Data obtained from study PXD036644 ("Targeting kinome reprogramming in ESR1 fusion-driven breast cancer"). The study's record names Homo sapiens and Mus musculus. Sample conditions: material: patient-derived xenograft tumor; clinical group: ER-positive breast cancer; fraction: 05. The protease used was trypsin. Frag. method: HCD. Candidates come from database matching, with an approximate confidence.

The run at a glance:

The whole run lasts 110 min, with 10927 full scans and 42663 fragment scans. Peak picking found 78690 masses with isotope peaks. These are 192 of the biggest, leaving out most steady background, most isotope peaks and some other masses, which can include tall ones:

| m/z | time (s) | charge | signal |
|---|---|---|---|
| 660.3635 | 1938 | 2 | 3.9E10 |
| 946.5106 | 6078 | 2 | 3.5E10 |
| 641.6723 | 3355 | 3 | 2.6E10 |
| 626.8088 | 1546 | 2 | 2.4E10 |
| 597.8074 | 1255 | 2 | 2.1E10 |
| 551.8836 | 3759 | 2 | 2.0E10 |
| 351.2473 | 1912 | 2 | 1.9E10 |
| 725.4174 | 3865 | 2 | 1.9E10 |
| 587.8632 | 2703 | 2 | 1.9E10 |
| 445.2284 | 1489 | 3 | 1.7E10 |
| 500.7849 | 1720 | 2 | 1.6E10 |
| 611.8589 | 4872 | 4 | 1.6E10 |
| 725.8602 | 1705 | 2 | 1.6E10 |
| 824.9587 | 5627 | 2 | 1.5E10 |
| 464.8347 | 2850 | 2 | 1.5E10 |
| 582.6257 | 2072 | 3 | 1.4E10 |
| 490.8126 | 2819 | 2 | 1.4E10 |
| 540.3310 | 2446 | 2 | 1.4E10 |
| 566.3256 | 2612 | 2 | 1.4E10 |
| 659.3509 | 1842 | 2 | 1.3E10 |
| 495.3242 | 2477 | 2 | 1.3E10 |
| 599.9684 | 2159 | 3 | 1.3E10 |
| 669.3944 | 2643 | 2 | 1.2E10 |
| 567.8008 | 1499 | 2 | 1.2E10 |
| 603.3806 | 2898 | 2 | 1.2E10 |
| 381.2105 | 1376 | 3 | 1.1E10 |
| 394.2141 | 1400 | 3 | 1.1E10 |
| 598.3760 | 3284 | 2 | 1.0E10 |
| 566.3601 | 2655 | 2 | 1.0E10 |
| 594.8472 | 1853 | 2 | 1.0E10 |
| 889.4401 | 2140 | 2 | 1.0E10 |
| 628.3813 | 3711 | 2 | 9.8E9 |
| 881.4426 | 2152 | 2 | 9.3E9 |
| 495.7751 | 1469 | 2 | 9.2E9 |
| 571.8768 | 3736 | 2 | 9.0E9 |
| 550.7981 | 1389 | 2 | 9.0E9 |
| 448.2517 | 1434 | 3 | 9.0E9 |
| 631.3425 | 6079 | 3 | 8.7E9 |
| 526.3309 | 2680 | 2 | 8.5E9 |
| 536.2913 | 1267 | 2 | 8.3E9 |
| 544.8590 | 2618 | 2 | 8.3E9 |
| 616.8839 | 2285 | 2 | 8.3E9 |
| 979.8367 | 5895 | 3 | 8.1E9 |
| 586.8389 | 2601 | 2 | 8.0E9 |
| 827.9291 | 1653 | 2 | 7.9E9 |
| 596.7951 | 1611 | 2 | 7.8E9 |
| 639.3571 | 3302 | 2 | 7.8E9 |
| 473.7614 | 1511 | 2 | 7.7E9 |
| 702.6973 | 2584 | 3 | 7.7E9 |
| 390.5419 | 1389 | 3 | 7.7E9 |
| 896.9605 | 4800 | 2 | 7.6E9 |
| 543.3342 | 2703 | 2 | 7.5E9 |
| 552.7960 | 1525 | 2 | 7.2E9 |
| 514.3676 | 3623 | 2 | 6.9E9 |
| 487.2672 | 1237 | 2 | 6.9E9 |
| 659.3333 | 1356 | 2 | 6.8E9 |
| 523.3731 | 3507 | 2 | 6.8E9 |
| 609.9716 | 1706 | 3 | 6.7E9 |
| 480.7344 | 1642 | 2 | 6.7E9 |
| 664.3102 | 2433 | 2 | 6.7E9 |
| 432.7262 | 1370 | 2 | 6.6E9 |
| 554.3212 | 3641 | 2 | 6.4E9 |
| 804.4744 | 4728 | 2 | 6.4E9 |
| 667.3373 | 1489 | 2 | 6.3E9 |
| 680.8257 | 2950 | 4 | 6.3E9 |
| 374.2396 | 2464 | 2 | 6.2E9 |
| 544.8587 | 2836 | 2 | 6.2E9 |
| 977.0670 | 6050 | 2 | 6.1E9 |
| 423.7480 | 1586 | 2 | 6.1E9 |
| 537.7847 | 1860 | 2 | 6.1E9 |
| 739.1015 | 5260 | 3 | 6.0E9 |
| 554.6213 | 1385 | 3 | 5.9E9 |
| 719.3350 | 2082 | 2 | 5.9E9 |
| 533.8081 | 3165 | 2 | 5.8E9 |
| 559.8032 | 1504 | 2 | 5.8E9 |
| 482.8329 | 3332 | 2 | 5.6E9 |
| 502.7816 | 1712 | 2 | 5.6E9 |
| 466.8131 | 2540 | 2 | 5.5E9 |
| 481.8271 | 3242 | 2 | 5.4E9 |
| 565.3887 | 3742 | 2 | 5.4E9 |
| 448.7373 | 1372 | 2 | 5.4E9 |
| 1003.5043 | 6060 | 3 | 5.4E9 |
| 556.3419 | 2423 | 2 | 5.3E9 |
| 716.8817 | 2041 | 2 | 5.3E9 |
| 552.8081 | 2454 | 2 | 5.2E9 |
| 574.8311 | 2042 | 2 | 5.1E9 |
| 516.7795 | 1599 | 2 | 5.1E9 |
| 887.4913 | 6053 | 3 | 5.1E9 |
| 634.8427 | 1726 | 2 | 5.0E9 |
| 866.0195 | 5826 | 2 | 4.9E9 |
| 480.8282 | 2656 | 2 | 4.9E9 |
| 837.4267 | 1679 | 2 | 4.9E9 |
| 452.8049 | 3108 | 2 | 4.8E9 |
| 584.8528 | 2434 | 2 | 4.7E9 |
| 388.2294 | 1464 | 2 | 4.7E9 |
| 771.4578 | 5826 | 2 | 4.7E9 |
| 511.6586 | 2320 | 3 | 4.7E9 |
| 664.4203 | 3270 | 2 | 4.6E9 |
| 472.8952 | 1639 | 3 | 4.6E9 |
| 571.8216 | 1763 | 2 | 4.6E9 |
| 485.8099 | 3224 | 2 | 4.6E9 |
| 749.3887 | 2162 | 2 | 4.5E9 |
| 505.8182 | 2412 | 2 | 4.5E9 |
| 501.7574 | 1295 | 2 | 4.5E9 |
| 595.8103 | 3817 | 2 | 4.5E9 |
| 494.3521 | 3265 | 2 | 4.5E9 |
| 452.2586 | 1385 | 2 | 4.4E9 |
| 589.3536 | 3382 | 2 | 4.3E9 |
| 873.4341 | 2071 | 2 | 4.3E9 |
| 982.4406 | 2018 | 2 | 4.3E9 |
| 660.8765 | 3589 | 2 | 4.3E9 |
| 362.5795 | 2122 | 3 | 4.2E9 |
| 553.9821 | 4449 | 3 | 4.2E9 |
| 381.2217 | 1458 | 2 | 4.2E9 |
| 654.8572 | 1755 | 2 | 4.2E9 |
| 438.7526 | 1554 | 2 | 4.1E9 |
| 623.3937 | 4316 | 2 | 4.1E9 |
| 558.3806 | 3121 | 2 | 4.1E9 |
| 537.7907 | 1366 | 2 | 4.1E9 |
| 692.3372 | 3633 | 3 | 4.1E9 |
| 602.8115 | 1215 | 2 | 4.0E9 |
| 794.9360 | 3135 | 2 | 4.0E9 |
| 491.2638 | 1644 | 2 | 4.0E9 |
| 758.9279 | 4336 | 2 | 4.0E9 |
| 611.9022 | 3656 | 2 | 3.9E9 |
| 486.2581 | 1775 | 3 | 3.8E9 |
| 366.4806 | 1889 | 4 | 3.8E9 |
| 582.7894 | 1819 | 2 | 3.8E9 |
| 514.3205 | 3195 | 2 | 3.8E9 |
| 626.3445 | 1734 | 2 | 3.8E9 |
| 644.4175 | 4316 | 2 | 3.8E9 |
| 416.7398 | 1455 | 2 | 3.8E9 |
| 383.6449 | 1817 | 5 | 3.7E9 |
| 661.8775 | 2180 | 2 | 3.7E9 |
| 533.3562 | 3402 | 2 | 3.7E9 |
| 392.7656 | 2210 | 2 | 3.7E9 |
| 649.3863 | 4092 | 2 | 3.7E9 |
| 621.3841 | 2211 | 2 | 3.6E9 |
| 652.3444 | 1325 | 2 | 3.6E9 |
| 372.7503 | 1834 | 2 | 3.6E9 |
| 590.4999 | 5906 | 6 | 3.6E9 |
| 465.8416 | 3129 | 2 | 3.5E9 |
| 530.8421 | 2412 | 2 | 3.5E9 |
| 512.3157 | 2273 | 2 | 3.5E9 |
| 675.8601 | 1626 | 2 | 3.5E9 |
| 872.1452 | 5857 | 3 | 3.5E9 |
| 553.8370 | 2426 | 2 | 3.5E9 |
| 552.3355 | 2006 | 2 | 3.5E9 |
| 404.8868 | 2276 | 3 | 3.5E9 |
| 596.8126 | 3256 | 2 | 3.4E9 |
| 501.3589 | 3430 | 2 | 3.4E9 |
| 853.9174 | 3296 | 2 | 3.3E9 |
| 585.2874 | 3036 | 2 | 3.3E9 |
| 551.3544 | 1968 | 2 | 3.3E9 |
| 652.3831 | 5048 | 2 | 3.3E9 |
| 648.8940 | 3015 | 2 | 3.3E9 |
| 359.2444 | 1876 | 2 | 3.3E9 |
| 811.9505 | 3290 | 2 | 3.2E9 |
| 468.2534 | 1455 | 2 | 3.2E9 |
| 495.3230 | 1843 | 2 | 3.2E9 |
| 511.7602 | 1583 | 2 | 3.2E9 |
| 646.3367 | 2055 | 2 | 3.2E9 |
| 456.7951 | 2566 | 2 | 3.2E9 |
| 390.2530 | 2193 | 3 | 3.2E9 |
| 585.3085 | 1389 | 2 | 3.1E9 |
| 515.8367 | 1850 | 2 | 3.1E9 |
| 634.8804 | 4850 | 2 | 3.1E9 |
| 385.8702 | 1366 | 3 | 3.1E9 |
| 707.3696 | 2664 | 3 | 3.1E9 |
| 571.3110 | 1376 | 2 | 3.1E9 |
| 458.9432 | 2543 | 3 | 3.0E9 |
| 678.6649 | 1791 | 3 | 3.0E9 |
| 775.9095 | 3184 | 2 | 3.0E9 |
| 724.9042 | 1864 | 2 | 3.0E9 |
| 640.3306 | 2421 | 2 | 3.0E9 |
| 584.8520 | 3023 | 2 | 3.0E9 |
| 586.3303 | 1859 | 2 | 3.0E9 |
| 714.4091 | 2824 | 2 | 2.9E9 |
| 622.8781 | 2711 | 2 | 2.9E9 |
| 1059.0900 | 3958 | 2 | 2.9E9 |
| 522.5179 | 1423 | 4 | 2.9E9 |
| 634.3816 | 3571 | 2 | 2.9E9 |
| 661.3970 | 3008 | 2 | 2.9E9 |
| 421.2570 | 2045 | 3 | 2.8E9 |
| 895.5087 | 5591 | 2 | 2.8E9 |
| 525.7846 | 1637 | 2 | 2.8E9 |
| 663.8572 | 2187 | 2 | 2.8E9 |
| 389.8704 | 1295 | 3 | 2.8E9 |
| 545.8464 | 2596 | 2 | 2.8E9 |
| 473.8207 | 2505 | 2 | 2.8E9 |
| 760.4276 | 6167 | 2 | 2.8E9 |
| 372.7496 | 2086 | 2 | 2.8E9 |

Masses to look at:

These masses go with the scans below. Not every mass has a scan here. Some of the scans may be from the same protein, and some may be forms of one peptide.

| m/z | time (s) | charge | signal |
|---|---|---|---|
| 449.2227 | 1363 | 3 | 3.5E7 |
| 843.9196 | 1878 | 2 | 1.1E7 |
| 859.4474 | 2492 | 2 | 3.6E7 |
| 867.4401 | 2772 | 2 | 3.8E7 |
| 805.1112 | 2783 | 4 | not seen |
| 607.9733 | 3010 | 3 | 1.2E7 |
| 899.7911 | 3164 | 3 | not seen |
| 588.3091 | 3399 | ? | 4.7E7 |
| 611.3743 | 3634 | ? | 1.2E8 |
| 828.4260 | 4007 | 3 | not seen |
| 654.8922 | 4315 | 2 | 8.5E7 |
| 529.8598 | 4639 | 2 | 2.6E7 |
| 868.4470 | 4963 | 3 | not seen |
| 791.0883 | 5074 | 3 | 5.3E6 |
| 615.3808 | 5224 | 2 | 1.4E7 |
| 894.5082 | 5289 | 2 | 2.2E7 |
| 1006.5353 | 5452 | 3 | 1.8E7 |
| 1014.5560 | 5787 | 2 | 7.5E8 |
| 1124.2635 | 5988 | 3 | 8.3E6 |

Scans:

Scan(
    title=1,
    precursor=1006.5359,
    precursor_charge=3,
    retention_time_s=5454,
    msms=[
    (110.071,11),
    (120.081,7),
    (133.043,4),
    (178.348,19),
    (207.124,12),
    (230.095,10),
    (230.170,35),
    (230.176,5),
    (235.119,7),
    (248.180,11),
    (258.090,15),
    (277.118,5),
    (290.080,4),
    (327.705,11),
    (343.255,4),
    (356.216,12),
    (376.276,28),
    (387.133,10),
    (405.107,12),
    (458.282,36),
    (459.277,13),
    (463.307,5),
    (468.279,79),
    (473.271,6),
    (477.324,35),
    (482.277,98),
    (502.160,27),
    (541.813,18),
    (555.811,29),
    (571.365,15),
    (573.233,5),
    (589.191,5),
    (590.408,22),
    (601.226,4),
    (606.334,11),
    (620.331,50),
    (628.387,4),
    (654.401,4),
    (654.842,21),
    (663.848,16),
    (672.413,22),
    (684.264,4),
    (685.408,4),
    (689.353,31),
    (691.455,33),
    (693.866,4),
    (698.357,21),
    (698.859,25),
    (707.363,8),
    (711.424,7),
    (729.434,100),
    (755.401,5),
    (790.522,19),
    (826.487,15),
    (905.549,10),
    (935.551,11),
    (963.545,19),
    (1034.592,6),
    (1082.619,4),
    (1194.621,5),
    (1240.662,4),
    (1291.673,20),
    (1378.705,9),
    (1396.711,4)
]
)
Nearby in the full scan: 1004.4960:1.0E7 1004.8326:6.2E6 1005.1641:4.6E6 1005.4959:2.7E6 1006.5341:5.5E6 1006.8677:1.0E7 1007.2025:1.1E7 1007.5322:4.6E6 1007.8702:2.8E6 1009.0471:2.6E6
Fragment annotation: immonium H 110.07, immonium F 120.08, immonium C(cam) 133.04, int. PH-28 207.12, int. PC[+57.0215]-28 230.10, cleaved tag 230.17, int. PH 235.12, int. PC[+57.0215] 258.09, int. FE 277.12, int. C[+57.0215]E 290.08, b1 343.26, y1 376.28, int. PC[+57.0215]E 387.13, int. C[+57.0215]ED 405.11, b2 458.28, b7-18(2+) 473.27, y2 477.32, b7(2+) 482.28, int. PC[+57.0215]ED 502.16, b8(2+) 555.81, b3 571.37, y3 590.41, int. PC[+57.0215]EDV 601.23, b9(2+) 620.33, b4-18 654.40, b10-18(2+) 654.84, b10(2+) 663.85, b4 672.41, y4 691.46, b11-18(2+) 698.36, b11-18(2+) 13C 698.86, b11(2+) 707.36, b5-18 711.42, b5 729.43, y5 790.52, b6 826.49, y6 905.55, a7 935.55, b7 963.55, y7 1034.59, y8 1194.62, y9 1291.67, y10 1378.71
Match: [+229.1629]-LDLTGPHFESSILSPC[+57.0215]EDVTLTK[+229.1629], probability 99%

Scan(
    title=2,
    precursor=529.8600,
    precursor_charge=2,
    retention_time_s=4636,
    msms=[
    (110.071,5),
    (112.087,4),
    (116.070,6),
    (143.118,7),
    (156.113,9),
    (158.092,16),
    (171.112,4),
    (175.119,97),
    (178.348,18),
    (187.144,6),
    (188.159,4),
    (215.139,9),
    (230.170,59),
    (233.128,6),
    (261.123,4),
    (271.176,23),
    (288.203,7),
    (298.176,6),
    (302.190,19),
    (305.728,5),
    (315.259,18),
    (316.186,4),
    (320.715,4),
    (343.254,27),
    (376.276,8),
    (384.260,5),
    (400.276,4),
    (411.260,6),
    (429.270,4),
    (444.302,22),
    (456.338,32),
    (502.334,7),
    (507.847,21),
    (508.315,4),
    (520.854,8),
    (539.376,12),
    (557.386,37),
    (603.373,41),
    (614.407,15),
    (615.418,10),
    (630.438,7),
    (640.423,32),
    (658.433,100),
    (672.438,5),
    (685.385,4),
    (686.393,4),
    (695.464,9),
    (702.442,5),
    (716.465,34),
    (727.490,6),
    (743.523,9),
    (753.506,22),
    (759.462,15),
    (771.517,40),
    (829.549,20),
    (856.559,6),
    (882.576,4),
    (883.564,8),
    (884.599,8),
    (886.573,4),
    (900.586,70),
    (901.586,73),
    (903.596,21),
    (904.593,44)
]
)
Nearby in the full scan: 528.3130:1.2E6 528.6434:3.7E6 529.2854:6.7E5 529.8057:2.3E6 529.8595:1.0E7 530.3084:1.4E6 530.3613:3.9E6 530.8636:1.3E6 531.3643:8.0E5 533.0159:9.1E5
Fragment annotation: immonium R-17 112.09, y1-17 158.09, y1 175.12, int. IT-28 187.14, int. IT 215.14, cleaved tag 230.17, y2-17 271.18, y2 288.20, int. ITT-18 298.18, a1 315.26, int. ITT 316.19, b1 343.25, y3-17 384.26, int. ITTL 429.27, b2 456.34, y4 502.33, precursor-18(2+) 520.85, b3-18 539.38, b3 557.39, a4 630.44, b4-18 640.42, b4 658.43, y6 716.47, a5 743.52, b5-18 753.51, b5 771.52, b6 884.60
Match: [+229.1629]-LITTLLR, probability 35% / [+229.1629]-ILTTIIR, probability 30% / [+229.1629]-IITTILR, probability 30%
I/L variants: identical fragment masses.

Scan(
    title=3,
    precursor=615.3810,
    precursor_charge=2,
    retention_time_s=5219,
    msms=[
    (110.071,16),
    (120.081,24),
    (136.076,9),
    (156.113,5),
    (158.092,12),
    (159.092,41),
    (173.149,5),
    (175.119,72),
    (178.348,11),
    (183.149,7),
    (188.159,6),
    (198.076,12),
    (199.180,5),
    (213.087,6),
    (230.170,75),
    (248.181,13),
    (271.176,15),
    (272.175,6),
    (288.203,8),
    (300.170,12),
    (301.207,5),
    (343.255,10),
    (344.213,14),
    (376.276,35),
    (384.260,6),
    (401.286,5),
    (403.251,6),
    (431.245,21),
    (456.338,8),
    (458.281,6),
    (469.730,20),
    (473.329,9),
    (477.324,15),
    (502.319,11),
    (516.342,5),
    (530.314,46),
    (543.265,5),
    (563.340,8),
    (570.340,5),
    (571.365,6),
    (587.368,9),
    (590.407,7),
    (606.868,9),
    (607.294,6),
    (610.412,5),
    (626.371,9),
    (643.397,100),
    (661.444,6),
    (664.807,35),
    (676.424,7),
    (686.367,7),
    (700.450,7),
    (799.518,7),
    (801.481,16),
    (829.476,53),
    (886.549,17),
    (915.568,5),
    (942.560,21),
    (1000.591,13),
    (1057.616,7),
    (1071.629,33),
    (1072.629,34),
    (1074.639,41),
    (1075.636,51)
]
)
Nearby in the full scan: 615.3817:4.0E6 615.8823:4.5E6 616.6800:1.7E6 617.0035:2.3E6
Fragment annotation: y1-17 158.09, immonium W 159.09, y1 175.12, cleaved tag 230.17, y2-17 271.18, int. LW-28 272.18, y2 288.20, int. LW 300.17, b1 344.21, y3-17 384.26, y3 401.29, a2 403.25, b2 431.25, a3 502.32, b3 530.31, y4-17 570.34, y4 587.37, precursor-17(2+) 606.87, b4-17 626.37, b4 643.40, y5 700.45, y6 799.52, a5 801.48, b5 829.48, y7 886.55, b6 942.56
Match: [+229.1629]-NSVLWLLR, probability 99%

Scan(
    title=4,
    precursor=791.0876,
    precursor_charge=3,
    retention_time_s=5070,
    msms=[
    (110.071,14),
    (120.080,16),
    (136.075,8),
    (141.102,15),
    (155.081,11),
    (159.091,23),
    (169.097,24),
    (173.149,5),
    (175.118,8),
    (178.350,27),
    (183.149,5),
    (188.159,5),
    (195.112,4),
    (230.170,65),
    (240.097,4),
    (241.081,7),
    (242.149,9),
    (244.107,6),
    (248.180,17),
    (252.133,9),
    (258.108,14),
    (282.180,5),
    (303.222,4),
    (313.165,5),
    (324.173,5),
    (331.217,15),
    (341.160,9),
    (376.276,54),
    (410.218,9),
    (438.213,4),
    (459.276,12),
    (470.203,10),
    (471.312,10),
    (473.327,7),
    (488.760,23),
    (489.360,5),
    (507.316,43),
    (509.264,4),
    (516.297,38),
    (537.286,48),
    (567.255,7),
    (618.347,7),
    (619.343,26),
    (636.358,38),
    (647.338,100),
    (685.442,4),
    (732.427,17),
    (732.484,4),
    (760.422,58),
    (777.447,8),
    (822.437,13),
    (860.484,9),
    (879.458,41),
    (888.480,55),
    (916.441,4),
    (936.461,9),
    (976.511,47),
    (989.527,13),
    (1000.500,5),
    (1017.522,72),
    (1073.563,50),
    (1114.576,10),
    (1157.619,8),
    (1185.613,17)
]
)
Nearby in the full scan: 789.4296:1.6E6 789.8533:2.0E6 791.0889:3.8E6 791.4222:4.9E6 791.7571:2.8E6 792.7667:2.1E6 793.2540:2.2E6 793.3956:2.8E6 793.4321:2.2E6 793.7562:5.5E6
Fragment annotation: int. PA-28 141.10, int. PG 155.08, immonium W 159.09, int. PA 169.10, int. PP 195.11, cleaved tag 230.17, int. QE-18 240.10, int. IQ 242.15, int. GW 244.11, int. PPG 252.13, int. QE 258.11, int. PAL 282.18, a1 303.22, b1 331.22, int. PGW 341.16, y1 376.28, int. PPGW 438.21, b2 459.28, int. PGWE 470.20, y6(2+) 488.76, y2 507.32, b3 516.30, y7(2+) 537.29, int. PPGWE 567.26, y3-18 618.35, a4 619.34, y3 636.36, b4 647.34, a5 732.43, b5 760.42, y4 822.44, a6 860.48, y5 879.46, b6 888.48, y6 976.51, a7 989.53, b7-17 1000.50, b7 1017.52, y7 1073.56, b8 1114.58, a9 1157.62, b9 1185.61
Match: [+229.1629]-TQGMIQEPALPPGWEMK[+229.1629], probability 99%

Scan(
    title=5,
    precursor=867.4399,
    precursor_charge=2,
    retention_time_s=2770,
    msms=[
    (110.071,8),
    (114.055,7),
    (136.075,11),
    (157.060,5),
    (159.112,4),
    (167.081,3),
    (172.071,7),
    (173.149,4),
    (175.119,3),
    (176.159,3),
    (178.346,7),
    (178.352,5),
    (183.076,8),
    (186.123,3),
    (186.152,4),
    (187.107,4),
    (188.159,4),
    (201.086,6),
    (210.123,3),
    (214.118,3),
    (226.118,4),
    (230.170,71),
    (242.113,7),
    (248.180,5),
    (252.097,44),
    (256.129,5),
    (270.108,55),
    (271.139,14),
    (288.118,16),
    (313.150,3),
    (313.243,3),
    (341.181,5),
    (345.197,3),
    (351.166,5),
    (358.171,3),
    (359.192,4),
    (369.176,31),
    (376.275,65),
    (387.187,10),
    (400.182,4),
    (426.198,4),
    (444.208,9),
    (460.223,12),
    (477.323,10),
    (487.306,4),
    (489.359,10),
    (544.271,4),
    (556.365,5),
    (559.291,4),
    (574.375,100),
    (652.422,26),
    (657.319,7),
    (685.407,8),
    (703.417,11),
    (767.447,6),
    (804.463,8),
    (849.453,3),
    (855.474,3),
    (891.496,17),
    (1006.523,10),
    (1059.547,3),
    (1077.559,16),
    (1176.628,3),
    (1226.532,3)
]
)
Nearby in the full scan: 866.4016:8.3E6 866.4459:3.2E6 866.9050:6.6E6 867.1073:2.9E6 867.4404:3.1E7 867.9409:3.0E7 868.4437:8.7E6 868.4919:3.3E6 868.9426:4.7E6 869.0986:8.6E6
Fragment annotation: b1 114.06, int. SV-28 159.11, int. GN 172.07, b2-18 183.08, int. NV-28 186.12, int. SV 187.11, b2 201.09, int. NV 214.12, cleaved tag 230.17, b3-18 270.11, int. VGN 271.14, b3 288.12, int. SVGN 358.17, a4 359.19, b4-18 369.18, y1 376.28, b4 387.19, int. NVAD 400.18, b5-18 426.20, b5 444.21, y2 477.32, y3-18 556.37, y3 574.38, b7 657.32, y4-18 685.41, y4 703.42, y5 804.46, y6 891.50, y7 1006.52, y8-18 1059.55, y8 1077.56, y9 1176.63
Match: [+42.0106]-ASSVGNVADSTEPTK[+229.1629], probability 99%

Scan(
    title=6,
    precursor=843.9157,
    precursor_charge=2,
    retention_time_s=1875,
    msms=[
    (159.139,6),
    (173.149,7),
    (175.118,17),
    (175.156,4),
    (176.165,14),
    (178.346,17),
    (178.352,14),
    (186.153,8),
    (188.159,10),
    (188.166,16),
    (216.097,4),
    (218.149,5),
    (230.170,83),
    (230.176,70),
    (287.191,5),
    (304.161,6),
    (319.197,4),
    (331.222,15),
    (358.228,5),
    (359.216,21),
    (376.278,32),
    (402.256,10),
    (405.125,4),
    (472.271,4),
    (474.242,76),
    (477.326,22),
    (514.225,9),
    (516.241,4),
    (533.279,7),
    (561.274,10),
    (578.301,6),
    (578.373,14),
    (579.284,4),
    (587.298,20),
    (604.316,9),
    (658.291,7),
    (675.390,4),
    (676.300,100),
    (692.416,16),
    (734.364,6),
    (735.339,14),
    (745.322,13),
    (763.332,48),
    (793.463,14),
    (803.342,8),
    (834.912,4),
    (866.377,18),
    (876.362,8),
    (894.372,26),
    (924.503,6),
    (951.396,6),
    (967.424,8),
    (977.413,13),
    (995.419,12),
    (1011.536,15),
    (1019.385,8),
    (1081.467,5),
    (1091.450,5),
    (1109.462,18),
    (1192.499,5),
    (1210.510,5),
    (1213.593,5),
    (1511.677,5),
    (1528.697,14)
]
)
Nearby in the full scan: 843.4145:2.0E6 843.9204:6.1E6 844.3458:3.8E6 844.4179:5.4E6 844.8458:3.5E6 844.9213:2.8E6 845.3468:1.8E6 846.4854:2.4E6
Fragment annotation: int. TN 216.10, cleaved tag 230.17, a1 331.22, b1 359.22, y1 376.28, int. DSDS 405.13, b2 474.24, y2 477.33, a3 533.28, b3 561.27, y3 578.37, b4-18 658.29, y4-17 675.39, b4 676.30, y4 692.42, a5 735.34, b5-18 745.32, b5 763.33, y5 793.46, precursor-18(2+) 834.91, a6 866.38, b6-18 876.36, b6 894.37, y6 924.50, a7 967.42, b7-18 977.41, b7 995.42, y7 1011.54, a8 1081.47, b8-18 1091.45, b8 1109.46, b9-18 1192.50, b9 1210.51, y9 1213.59
Match: [+229.1629]-EDSDSMTNTTK[+229.1629], probability 99%

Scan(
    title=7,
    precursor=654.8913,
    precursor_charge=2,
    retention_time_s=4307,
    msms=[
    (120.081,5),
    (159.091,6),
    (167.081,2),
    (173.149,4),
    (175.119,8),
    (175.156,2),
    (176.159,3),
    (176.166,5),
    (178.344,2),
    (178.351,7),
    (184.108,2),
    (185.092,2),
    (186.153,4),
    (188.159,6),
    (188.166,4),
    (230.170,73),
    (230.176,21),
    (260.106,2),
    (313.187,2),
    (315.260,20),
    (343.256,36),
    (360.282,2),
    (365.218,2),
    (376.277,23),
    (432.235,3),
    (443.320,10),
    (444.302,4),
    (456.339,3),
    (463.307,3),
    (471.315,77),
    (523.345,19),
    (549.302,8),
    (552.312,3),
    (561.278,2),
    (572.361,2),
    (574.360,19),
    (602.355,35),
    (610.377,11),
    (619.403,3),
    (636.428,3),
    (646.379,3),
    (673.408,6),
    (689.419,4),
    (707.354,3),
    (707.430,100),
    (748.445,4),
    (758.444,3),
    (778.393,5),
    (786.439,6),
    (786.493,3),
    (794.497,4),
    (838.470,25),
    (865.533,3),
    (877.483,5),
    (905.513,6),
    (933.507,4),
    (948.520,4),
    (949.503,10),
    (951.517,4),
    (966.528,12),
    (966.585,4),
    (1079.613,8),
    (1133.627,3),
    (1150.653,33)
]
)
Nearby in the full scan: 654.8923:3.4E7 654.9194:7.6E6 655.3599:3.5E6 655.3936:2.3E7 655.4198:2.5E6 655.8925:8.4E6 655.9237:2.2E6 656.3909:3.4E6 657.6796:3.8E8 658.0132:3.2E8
Fragment annotation: immonium F 120.08, int. PS-18 167.08, int. PS 185.09, cleaved tag 230.17, int. QM 260.11, a1 315.26, b1 343.26, y1 376.28, a2 443.32, b2 471.32, y2 523.35, a3 574.36, b3 602.36, y3 610.38, precursor-17(2+) 646.38, y4-18 689.42, y4 707.43, a5 758.44, b5 786.44, y5 838.47, a6 905.51, b6 933.51, y6-18 948.52, y6-17 949.50, y6 966.53
Match: [+229.1629]-LQMPSFK[+229.1629], probability 99%

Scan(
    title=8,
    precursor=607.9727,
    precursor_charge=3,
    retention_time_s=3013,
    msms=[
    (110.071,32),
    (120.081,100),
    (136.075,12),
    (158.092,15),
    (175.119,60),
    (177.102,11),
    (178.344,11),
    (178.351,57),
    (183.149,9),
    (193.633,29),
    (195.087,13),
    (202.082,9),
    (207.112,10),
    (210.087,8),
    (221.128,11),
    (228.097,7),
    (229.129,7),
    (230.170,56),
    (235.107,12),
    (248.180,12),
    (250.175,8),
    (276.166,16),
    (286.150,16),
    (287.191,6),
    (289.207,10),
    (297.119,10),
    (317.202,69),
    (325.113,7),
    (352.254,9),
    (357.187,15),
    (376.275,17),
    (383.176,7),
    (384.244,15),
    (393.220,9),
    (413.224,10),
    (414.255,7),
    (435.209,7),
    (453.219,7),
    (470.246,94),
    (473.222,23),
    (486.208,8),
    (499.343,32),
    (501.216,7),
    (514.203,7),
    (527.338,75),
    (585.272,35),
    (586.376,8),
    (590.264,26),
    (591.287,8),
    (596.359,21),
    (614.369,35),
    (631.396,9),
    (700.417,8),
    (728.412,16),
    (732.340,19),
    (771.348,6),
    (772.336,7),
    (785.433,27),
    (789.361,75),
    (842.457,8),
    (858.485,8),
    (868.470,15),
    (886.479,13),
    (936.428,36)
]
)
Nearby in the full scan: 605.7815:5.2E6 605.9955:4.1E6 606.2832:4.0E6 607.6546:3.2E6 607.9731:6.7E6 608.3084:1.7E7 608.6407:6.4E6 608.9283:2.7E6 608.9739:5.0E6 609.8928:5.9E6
Fragment annotation: immonium H 110.07, immonium F 120.08, y1-17 158.09, y1 175.12, int. GH 195.09, int. SN 202.08, cleaved tag 230.17, y2 276.17, a1 289.21, b1 317.20, y3 413.22, b2 414.26, y4-17 453.22, y4 470.25, a3 499.34, b3 527.34, y5 585.27, a4 586.38, b4-18 596.36, b4 614.37, a5 700.42, b5 728.41, y6 732.34, y7-18 771.35, y7-17 772.34, b6 785.43, y7 789.36, a7 858.49, b7-18 868.47, b7 886.48, y8 936.43
Match: [+229.1629]-SPISNGTFGFDGHTR, probability 99%

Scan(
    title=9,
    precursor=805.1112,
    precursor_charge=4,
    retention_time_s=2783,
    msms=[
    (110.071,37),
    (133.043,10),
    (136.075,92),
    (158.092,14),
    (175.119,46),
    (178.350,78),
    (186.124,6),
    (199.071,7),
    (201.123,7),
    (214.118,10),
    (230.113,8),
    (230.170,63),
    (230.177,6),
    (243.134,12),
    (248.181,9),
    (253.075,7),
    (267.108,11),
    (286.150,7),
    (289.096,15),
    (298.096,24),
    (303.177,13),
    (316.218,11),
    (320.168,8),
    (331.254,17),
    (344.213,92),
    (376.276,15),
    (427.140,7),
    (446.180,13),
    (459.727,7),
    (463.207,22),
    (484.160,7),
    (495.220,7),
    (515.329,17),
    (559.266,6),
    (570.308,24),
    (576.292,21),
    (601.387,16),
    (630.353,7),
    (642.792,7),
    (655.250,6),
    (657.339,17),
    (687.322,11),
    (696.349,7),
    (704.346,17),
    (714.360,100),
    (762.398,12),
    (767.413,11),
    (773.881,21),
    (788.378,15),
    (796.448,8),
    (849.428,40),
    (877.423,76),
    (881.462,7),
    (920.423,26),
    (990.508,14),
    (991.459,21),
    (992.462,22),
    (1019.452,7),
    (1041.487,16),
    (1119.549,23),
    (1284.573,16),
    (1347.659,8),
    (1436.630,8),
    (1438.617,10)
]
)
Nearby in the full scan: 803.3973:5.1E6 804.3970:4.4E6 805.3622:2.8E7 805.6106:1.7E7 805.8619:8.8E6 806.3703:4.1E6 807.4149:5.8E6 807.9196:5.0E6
Fragment annotation: immonium H 110.07, immonium C(cam) 133.04, immonium Y 136.08, y1-17 158.09, y1 175.12, int. TQ 230.11, cleaved tag 230.17, int. IE 243.13, int. EH 267.11, y3-17 286.15, int. C[+57.0215]GA 289.10, int. HC[+57.0215] 298.10, y3 303.18, a1 316.22, b1 344.21, int. EHC[+57.0215] 427.14, y4-17 446.18, y4 463.21, int. C[+57.0215]HGE 484.16, int. EVEH 495.22, y5-17 559.27, b3 570.31, y5 576.29, b4 657.34, y6-17 687.32, b5-18 696.35, y6 704.35, b5 714.36, a6 849.43, b6 877.42, y8 920.42, b7 990.51, y9 991.46, y9 13C 992.46, b8 1119.55, b10 1347.66, y13 1436.63
Match: [+229.1629]-NPESGYIEVEHC[+57.0215]HGEC[+57.0215]VADTQLC[+57.0215]GAR, probability 99%

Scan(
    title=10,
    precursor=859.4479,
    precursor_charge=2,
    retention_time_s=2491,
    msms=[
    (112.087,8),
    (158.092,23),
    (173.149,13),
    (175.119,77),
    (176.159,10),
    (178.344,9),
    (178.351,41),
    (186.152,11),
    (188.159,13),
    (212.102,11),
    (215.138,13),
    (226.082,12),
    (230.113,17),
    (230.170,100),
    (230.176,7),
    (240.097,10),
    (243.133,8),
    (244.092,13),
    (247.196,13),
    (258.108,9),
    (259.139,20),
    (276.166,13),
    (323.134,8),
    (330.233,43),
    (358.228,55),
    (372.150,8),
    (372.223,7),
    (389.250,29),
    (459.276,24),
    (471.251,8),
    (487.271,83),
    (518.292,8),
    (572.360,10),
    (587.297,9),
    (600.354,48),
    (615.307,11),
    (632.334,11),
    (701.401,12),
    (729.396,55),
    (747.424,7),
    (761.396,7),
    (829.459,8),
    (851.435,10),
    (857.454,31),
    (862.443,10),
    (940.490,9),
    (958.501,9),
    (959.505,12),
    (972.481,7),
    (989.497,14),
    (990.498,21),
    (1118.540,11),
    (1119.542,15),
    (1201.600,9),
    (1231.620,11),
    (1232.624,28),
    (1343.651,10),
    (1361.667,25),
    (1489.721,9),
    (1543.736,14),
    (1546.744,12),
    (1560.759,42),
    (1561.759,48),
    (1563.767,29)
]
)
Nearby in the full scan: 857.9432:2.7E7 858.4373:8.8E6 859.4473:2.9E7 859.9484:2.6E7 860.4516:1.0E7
Fragment annotation: immonium R-17 112.09, y1-17 158.09, y1 175.12, int. QT-18 212.10, int. LT 215.14, int. NE-18 226.08, int. QT 230.11, cleaved tag 230.17, int. EQ-18 240.10, int. EL 243.13, int. NE 244.09, int. EQ 258.11, y2-17 259.14, y2 276.17, a1 330.23, b1 358.23, int. QNE 372.15, y3-17 372.22, y3 389.25, a2 459.28, b2 487.27, y4 518.29, a3 572.36, b3 600.35, y5-17 615.31, y5 632.33, a4 701.40, b4 729.40, a5 829.46, b5 857.45, b6-18 940.49, b6 958.50, y8-17 972.48, y8 989.50, y9 1118.54, y10 1231.62, y11-17 1343.65
Match: [+229.1629]-QELEQTQNELTR, probability 99%

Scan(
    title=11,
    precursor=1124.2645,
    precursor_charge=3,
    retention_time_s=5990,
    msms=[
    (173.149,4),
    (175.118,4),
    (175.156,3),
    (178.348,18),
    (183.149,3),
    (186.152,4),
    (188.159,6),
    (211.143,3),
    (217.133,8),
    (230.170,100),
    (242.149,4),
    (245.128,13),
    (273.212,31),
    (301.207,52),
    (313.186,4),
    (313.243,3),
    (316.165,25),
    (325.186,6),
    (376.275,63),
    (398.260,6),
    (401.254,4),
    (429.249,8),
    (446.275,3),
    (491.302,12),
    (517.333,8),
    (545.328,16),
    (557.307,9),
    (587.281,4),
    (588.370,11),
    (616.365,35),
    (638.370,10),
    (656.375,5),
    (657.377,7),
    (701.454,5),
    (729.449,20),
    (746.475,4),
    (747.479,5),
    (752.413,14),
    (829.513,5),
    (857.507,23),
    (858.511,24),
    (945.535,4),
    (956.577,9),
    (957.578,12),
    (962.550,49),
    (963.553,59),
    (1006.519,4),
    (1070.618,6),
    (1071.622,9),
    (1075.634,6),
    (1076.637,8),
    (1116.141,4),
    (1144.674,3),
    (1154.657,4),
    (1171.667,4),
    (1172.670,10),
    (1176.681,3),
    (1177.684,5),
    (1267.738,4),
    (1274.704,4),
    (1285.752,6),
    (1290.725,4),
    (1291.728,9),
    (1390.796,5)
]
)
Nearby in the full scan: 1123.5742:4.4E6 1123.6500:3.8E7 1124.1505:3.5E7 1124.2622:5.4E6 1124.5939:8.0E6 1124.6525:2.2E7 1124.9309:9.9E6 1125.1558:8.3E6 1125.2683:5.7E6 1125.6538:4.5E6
Fragment annotation: y1 175.12, cleaved tag 230.17, a1 273.21, b1 301.21, b4 657.38, y8 1006.52
Match: [+229.1629]-AVQEIK[+229.1629]PGEEVFTSYIDLLYPTEDR, probability 60%
Probable co-eluting peptide: [+229.1629]-APFALQVNTLPLNFDK[+229.1629] (2+), giving y1 376.28, b2 398.26, y2 491.30, b3 545.33, b4 616.37, y3 638.37, b5 729.45, y4 752.41, b6 857.51, b7 956.58, y6 962.55, b8 1070.62, y7 1075.63, b9 1171.67, y8 1176.68, y9 1290.73

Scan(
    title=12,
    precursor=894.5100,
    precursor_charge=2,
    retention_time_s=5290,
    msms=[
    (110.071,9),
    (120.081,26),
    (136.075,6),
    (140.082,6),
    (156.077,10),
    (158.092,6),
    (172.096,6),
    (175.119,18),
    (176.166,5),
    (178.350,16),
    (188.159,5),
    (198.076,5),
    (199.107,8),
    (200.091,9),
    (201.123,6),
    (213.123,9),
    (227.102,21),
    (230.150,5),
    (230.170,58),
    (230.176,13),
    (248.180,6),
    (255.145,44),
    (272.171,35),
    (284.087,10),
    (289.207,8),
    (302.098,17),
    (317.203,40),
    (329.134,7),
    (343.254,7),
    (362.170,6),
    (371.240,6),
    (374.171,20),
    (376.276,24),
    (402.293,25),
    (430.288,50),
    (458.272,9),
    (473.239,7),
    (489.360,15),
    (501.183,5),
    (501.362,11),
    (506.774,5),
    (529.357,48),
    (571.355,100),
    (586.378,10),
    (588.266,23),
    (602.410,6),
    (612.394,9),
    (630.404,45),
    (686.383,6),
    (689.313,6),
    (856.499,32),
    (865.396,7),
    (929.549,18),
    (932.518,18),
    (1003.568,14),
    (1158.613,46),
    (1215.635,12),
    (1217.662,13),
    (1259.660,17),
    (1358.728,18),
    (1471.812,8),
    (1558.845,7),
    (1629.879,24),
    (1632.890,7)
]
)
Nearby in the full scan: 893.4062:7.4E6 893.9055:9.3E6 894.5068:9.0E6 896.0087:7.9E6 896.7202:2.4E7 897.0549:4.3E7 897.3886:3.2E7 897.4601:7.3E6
Fragment annotation: immonium F 120.08, y1-17 158.09, y1 175.12, int. TP 199.11, int. VT 201.12, int. PE 227.10, cleaved tag 230.17, y2-17 255.15, y2 272.17, a1 289.21, b1 317.20, int. FVD 362.17, y3 371.24, int. PEF 374.17, a2 402.29, b2 430.29, y4 458.27, int. PEFV 473.24, a3 501.36, b3 529.36, y5 571.36, int. PEFVD 588.27, a4 602.41, b4-18 612.39, b4 630.40, y6 686.38, b6 856.50, y8 932.52, b7 1003.57, y10 1158.61, b9 1217.66, y11 1259.66, y12 1358.73, y13 1471.81
Match: [+229.1629]-SIVTPEFVDLSVPR, probability 99%

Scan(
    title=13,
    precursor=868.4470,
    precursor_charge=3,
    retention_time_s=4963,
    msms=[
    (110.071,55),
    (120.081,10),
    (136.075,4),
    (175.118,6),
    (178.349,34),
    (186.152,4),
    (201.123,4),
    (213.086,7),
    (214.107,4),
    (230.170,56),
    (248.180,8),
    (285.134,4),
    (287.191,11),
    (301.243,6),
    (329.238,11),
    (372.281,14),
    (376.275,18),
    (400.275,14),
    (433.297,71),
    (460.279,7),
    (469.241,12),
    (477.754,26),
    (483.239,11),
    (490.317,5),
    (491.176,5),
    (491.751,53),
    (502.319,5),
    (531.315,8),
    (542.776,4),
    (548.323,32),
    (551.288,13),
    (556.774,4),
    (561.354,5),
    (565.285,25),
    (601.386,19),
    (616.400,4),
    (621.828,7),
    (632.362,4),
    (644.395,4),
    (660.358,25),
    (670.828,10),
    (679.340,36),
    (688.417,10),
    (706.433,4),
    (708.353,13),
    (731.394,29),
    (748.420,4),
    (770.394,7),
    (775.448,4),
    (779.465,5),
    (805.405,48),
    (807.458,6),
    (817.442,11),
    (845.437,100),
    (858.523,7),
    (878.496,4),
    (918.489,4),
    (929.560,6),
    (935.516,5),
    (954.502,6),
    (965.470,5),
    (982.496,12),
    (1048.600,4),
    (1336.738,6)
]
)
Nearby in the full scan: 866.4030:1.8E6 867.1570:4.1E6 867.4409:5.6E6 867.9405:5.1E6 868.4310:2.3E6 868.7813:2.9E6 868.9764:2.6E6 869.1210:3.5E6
Fragment annotation: immonium H 110.07, immonium F 120.08, int. LS 201.12, cleaved tag 230.17, int. HF 285.13, a1 301.24, b1 329.24, y1 376.28, y2 433.30, b2 460.28, b7-17(2+) 483.24, b7(2+) 491.75, b3 531.32, y3 548.32, b8-17(2+) 556.77, b8(2+) 565.29, b9(2+) 621.83, a4 632.36, b4 660.36, b10-17(2+) 670.83, b10(2+) 679.34, y4 708.35, b5 731.39, b12-18(2+) 770.39, y5 805.41, a6 817.44, b6 845.44, y6 918.49, a7 954.50, b7-17 965.47, b7 982.50
Match: [+229.1629]-VMAEANHFIDLSQIPC[+57.0215]N[+0.9840]GK[+229.1629], probability 99%

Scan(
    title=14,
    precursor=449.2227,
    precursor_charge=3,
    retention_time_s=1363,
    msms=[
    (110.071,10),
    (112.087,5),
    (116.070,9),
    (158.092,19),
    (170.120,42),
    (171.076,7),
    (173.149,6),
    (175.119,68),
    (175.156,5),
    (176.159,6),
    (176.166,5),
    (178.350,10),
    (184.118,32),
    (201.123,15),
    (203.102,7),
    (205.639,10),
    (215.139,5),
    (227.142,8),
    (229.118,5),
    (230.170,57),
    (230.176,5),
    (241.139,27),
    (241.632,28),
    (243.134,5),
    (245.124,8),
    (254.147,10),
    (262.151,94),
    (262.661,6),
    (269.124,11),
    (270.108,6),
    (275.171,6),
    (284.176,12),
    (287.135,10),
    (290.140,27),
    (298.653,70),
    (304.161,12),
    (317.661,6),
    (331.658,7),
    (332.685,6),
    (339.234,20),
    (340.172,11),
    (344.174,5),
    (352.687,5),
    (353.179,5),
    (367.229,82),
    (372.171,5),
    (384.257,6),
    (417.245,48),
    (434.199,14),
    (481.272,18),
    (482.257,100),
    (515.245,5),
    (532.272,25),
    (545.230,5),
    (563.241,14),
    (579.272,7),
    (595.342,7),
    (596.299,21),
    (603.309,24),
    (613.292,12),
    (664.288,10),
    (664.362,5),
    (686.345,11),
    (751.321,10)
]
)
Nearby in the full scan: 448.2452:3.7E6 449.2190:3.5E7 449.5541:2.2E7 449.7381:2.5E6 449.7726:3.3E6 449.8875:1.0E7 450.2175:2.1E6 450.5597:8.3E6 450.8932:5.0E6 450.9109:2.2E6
Fragment annotation: immonium H 110.07, immonium R-17 112.09, y1-17 158.09, y1 175.12, b1(2+) 184.12, int. LS 201.12, int. DL 229.12, cleaved tag 230.17, b2(2+) 241.63, y2-17 245.12, y2 262.15, b4-18(2+) 332.69, a1 339.23, b1 367.23, y4 434.20, b2 482.26, y5-18 545.23, y5 563.24, b3 595.34, y6 664.29, b4-18 664.36, y7 751.32
Match: [+229.1629]-HDLSTEGDSR, probability 99%

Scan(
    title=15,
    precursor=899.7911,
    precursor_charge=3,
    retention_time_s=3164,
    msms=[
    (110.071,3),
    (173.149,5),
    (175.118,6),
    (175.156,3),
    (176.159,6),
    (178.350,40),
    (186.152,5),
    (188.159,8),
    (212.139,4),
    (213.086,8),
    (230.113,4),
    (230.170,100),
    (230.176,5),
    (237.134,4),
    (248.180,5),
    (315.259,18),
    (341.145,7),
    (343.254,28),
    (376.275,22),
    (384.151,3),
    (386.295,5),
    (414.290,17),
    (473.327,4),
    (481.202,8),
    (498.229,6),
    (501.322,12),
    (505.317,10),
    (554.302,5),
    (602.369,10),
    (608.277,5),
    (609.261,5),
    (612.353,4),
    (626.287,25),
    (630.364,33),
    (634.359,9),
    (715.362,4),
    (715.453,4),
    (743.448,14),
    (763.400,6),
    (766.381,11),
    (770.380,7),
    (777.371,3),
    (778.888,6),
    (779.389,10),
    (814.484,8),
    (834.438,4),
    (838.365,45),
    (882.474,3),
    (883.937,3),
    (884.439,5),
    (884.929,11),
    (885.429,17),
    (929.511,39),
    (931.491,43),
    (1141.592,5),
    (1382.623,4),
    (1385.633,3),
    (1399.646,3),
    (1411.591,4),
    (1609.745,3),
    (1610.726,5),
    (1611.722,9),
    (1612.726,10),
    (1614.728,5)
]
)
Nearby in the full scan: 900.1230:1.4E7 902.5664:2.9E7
Fragment annotation: int. DP 213.09, cleaved tag 230.17, a1 315.26, int. PDQ 341.15, b1 343.25, y1 376.28, a2 386.30, b2 414.29, a3 473.33, int. PRED 498.23, b3 501.32, y2 505.32, a4 602.37, b4-18 612.35, b4 630.36, y3 634.36, a5 715.45, b5 743.45, y4 763.40, y11-17(2+) 770.38, y11(2+) 778.89, y11(2+) 13C 779.39, b6 814.48, y5 834.44, b14(2+) 883.94, b14(2+) 13C 884.44, y13(2+) 884.93, y13(2+) 13C 885.43, b7 929.51, y6 931.49, b9 1141.59
Match: [+229.1629]-LASELADPDQPREDPAEEEK[+229.1629], probability 99%

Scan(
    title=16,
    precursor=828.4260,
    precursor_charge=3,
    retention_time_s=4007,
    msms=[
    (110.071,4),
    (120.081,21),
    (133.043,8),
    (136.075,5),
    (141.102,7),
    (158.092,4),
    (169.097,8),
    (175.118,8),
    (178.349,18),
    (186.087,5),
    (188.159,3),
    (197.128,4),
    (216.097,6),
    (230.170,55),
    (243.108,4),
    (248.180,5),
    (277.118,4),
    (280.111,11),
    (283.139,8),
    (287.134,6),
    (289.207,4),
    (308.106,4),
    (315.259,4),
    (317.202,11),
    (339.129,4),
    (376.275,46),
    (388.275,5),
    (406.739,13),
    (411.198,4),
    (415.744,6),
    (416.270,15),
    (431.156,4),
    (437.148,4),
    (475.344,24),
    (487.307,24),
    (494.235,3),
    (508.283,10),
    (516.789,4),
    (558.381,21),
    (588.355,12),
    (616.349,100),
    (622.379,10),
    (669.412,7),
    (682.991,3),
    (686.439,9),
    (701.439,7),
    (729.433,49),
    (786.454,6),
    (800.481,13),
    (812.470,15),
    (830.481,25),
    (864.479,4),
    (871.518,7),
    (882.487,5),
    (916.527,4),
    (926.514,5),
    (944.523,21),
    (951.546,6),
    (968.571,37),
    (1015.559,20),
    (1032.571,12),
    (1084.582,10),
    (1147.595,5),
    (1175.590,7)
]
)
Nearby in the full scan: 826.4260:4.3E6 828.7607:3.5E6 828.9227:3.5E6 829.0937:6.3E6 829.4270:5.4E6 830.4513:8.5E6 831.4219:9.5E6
Fragment annotation: immonium F 120.08, immonium C(cam) 133.04, int. PA-28 141.10, int. NA-28 158.09, int. PA 169.10, int. NA 186.09, int. TN 216.10, cleaved tag 230.17, int. NQ 243.11, int. FE 277.12, int. C[+57.0215]F-28 280.11, int. PAN 283.14, int. TNA 287.13, a1 289.21, int. C[+57.0215]F 308.11, b1 317.20, y1 376.28, a2 388.28, int. PANQ 411.20, b2 416.27, int. C[+57.0215]FE 437.15, y2 475.34, b3 487.31, y7(2+) 516.79, y3-64 558.38, a4 588.36, b4 616.35, y3 622.38, y4-64 686.44, a5 701.44, b5 729.43, y5-64 800.48, b6-18 812.47, b6 830.48, y5 864.48, y6-64 871.52, a7 916.53, b7-18 926.51, b7 944.52, y7-64 968.57, b8 1015.56, y7 1032.57, a9 1147.60, b9 1175.59
Match: [+229.1629]-SVAEITNAC[+57.0215]FEPANQM[+15.9949]VK[+229.1629], probability 99%

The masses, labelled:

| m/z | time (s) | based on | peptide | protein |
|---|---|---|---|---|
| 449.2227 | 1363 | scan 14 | [+229.1629]-HDLSTEGDSR | AHNAK2 |
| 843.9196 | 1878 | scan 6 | [+229.1629]-EDSDSMTNTTK[+229.1629] | AHNAK2 |
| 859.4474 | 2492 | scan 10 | [+229.1629]-QELEQTQNELTR | KIF3B |
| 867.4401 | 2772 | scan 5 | [+42.0106]-ASSVGNVADSTEPTK[+229.1629] | OGT |
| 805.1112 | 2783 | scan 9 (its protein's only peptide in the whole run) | [+229.1629]-NPESGYIEVEHC[+57.0215]HGEC[+57.0215]VADTQLC[+57.0215]GAR | WDR54 (rests on one peptide) |
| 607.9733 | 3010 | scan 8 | [+229.1629]-SPISNGTFGFDGHTR | SLC20A2 |
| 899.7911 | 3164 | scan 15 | [+229.1629]-LASELADPDQPREDPAEEEK[+229.1629] | SLC20A2 |
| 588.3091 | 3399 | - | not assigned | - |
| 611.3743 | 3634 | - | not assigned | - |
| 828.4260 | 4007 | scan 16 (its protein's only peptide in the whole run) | [+229.1629]-SVAEITNAC[+57.0215]FEPANQM[+15.9949]VK[+229.1629] | TUBA1A (or a close relative) (rests on one peptide) |
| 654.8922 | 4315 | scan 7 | [+229.1629]-LQMPSFK[+229.1629] | AHNAK2 |
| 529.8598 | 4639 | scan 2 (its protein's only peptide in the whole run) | [+229.1629]-LITTLLR (I or L uncertain) | CFAP65 (or a close relative) (rests on one peptide) |
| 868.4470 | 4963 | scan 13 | [+229.1629]-VMAEANHFIDLSQIPC[+57.0215]N[+0.9840]GK[+229.1629] | OGT |
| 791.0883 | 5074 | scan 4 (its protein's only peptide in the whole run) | [+229.1629]-TQGMIQEPALPPGWEMK[+229.1629] | WWP2 (rests on one peptide) |
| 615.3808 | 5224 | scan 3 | [+229.1629]-NSVLWLLR | OGT |
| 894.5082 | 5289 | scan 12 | [+229.1629]-SIVTPEFVDLSVPR | AHNAK2 |
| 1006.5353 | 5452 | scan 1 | [+229.1629]-LDLTGPHFESSILSPC[+57.0215]EDVTLTK[+229.1629] | AHNAK2 |
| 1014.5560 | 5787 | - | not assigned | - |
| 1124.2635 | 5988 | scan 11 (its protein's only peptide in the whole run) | [+229.1629]-AVQEIK[+229.1629]PGEEVFTSYIDLLYPTEDR (uncertain) | SMYD2, if the peptide is right (rests on one peptide) |

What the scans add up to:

- Scans 1, 6, 7, 12 and 14: 5 peptides of Protein AHNAK2 (AHNAK2, Q8IVF2). These scans cover residues 637-647, 1414-1420, 4772-4794, 5125-5134 and 5481-5494 of its 5795 residues.
- Scans 3, 5 and 13: 3 peptides of UDP-N-acetylglucosamine--peptide N-acetylglucosaminyltransferase 110 kDa subunit (OGT, O15294). These scans cover residues 2-16, 605-623 and 870-877 of its 1046 residues.
- Scans 8 and 15: 2 peptides of Sodium-dependent phosphate transporter 2 (SLC20A2, Q08357). These scans cover residues 324-338 and 456-475 of its 652 residues.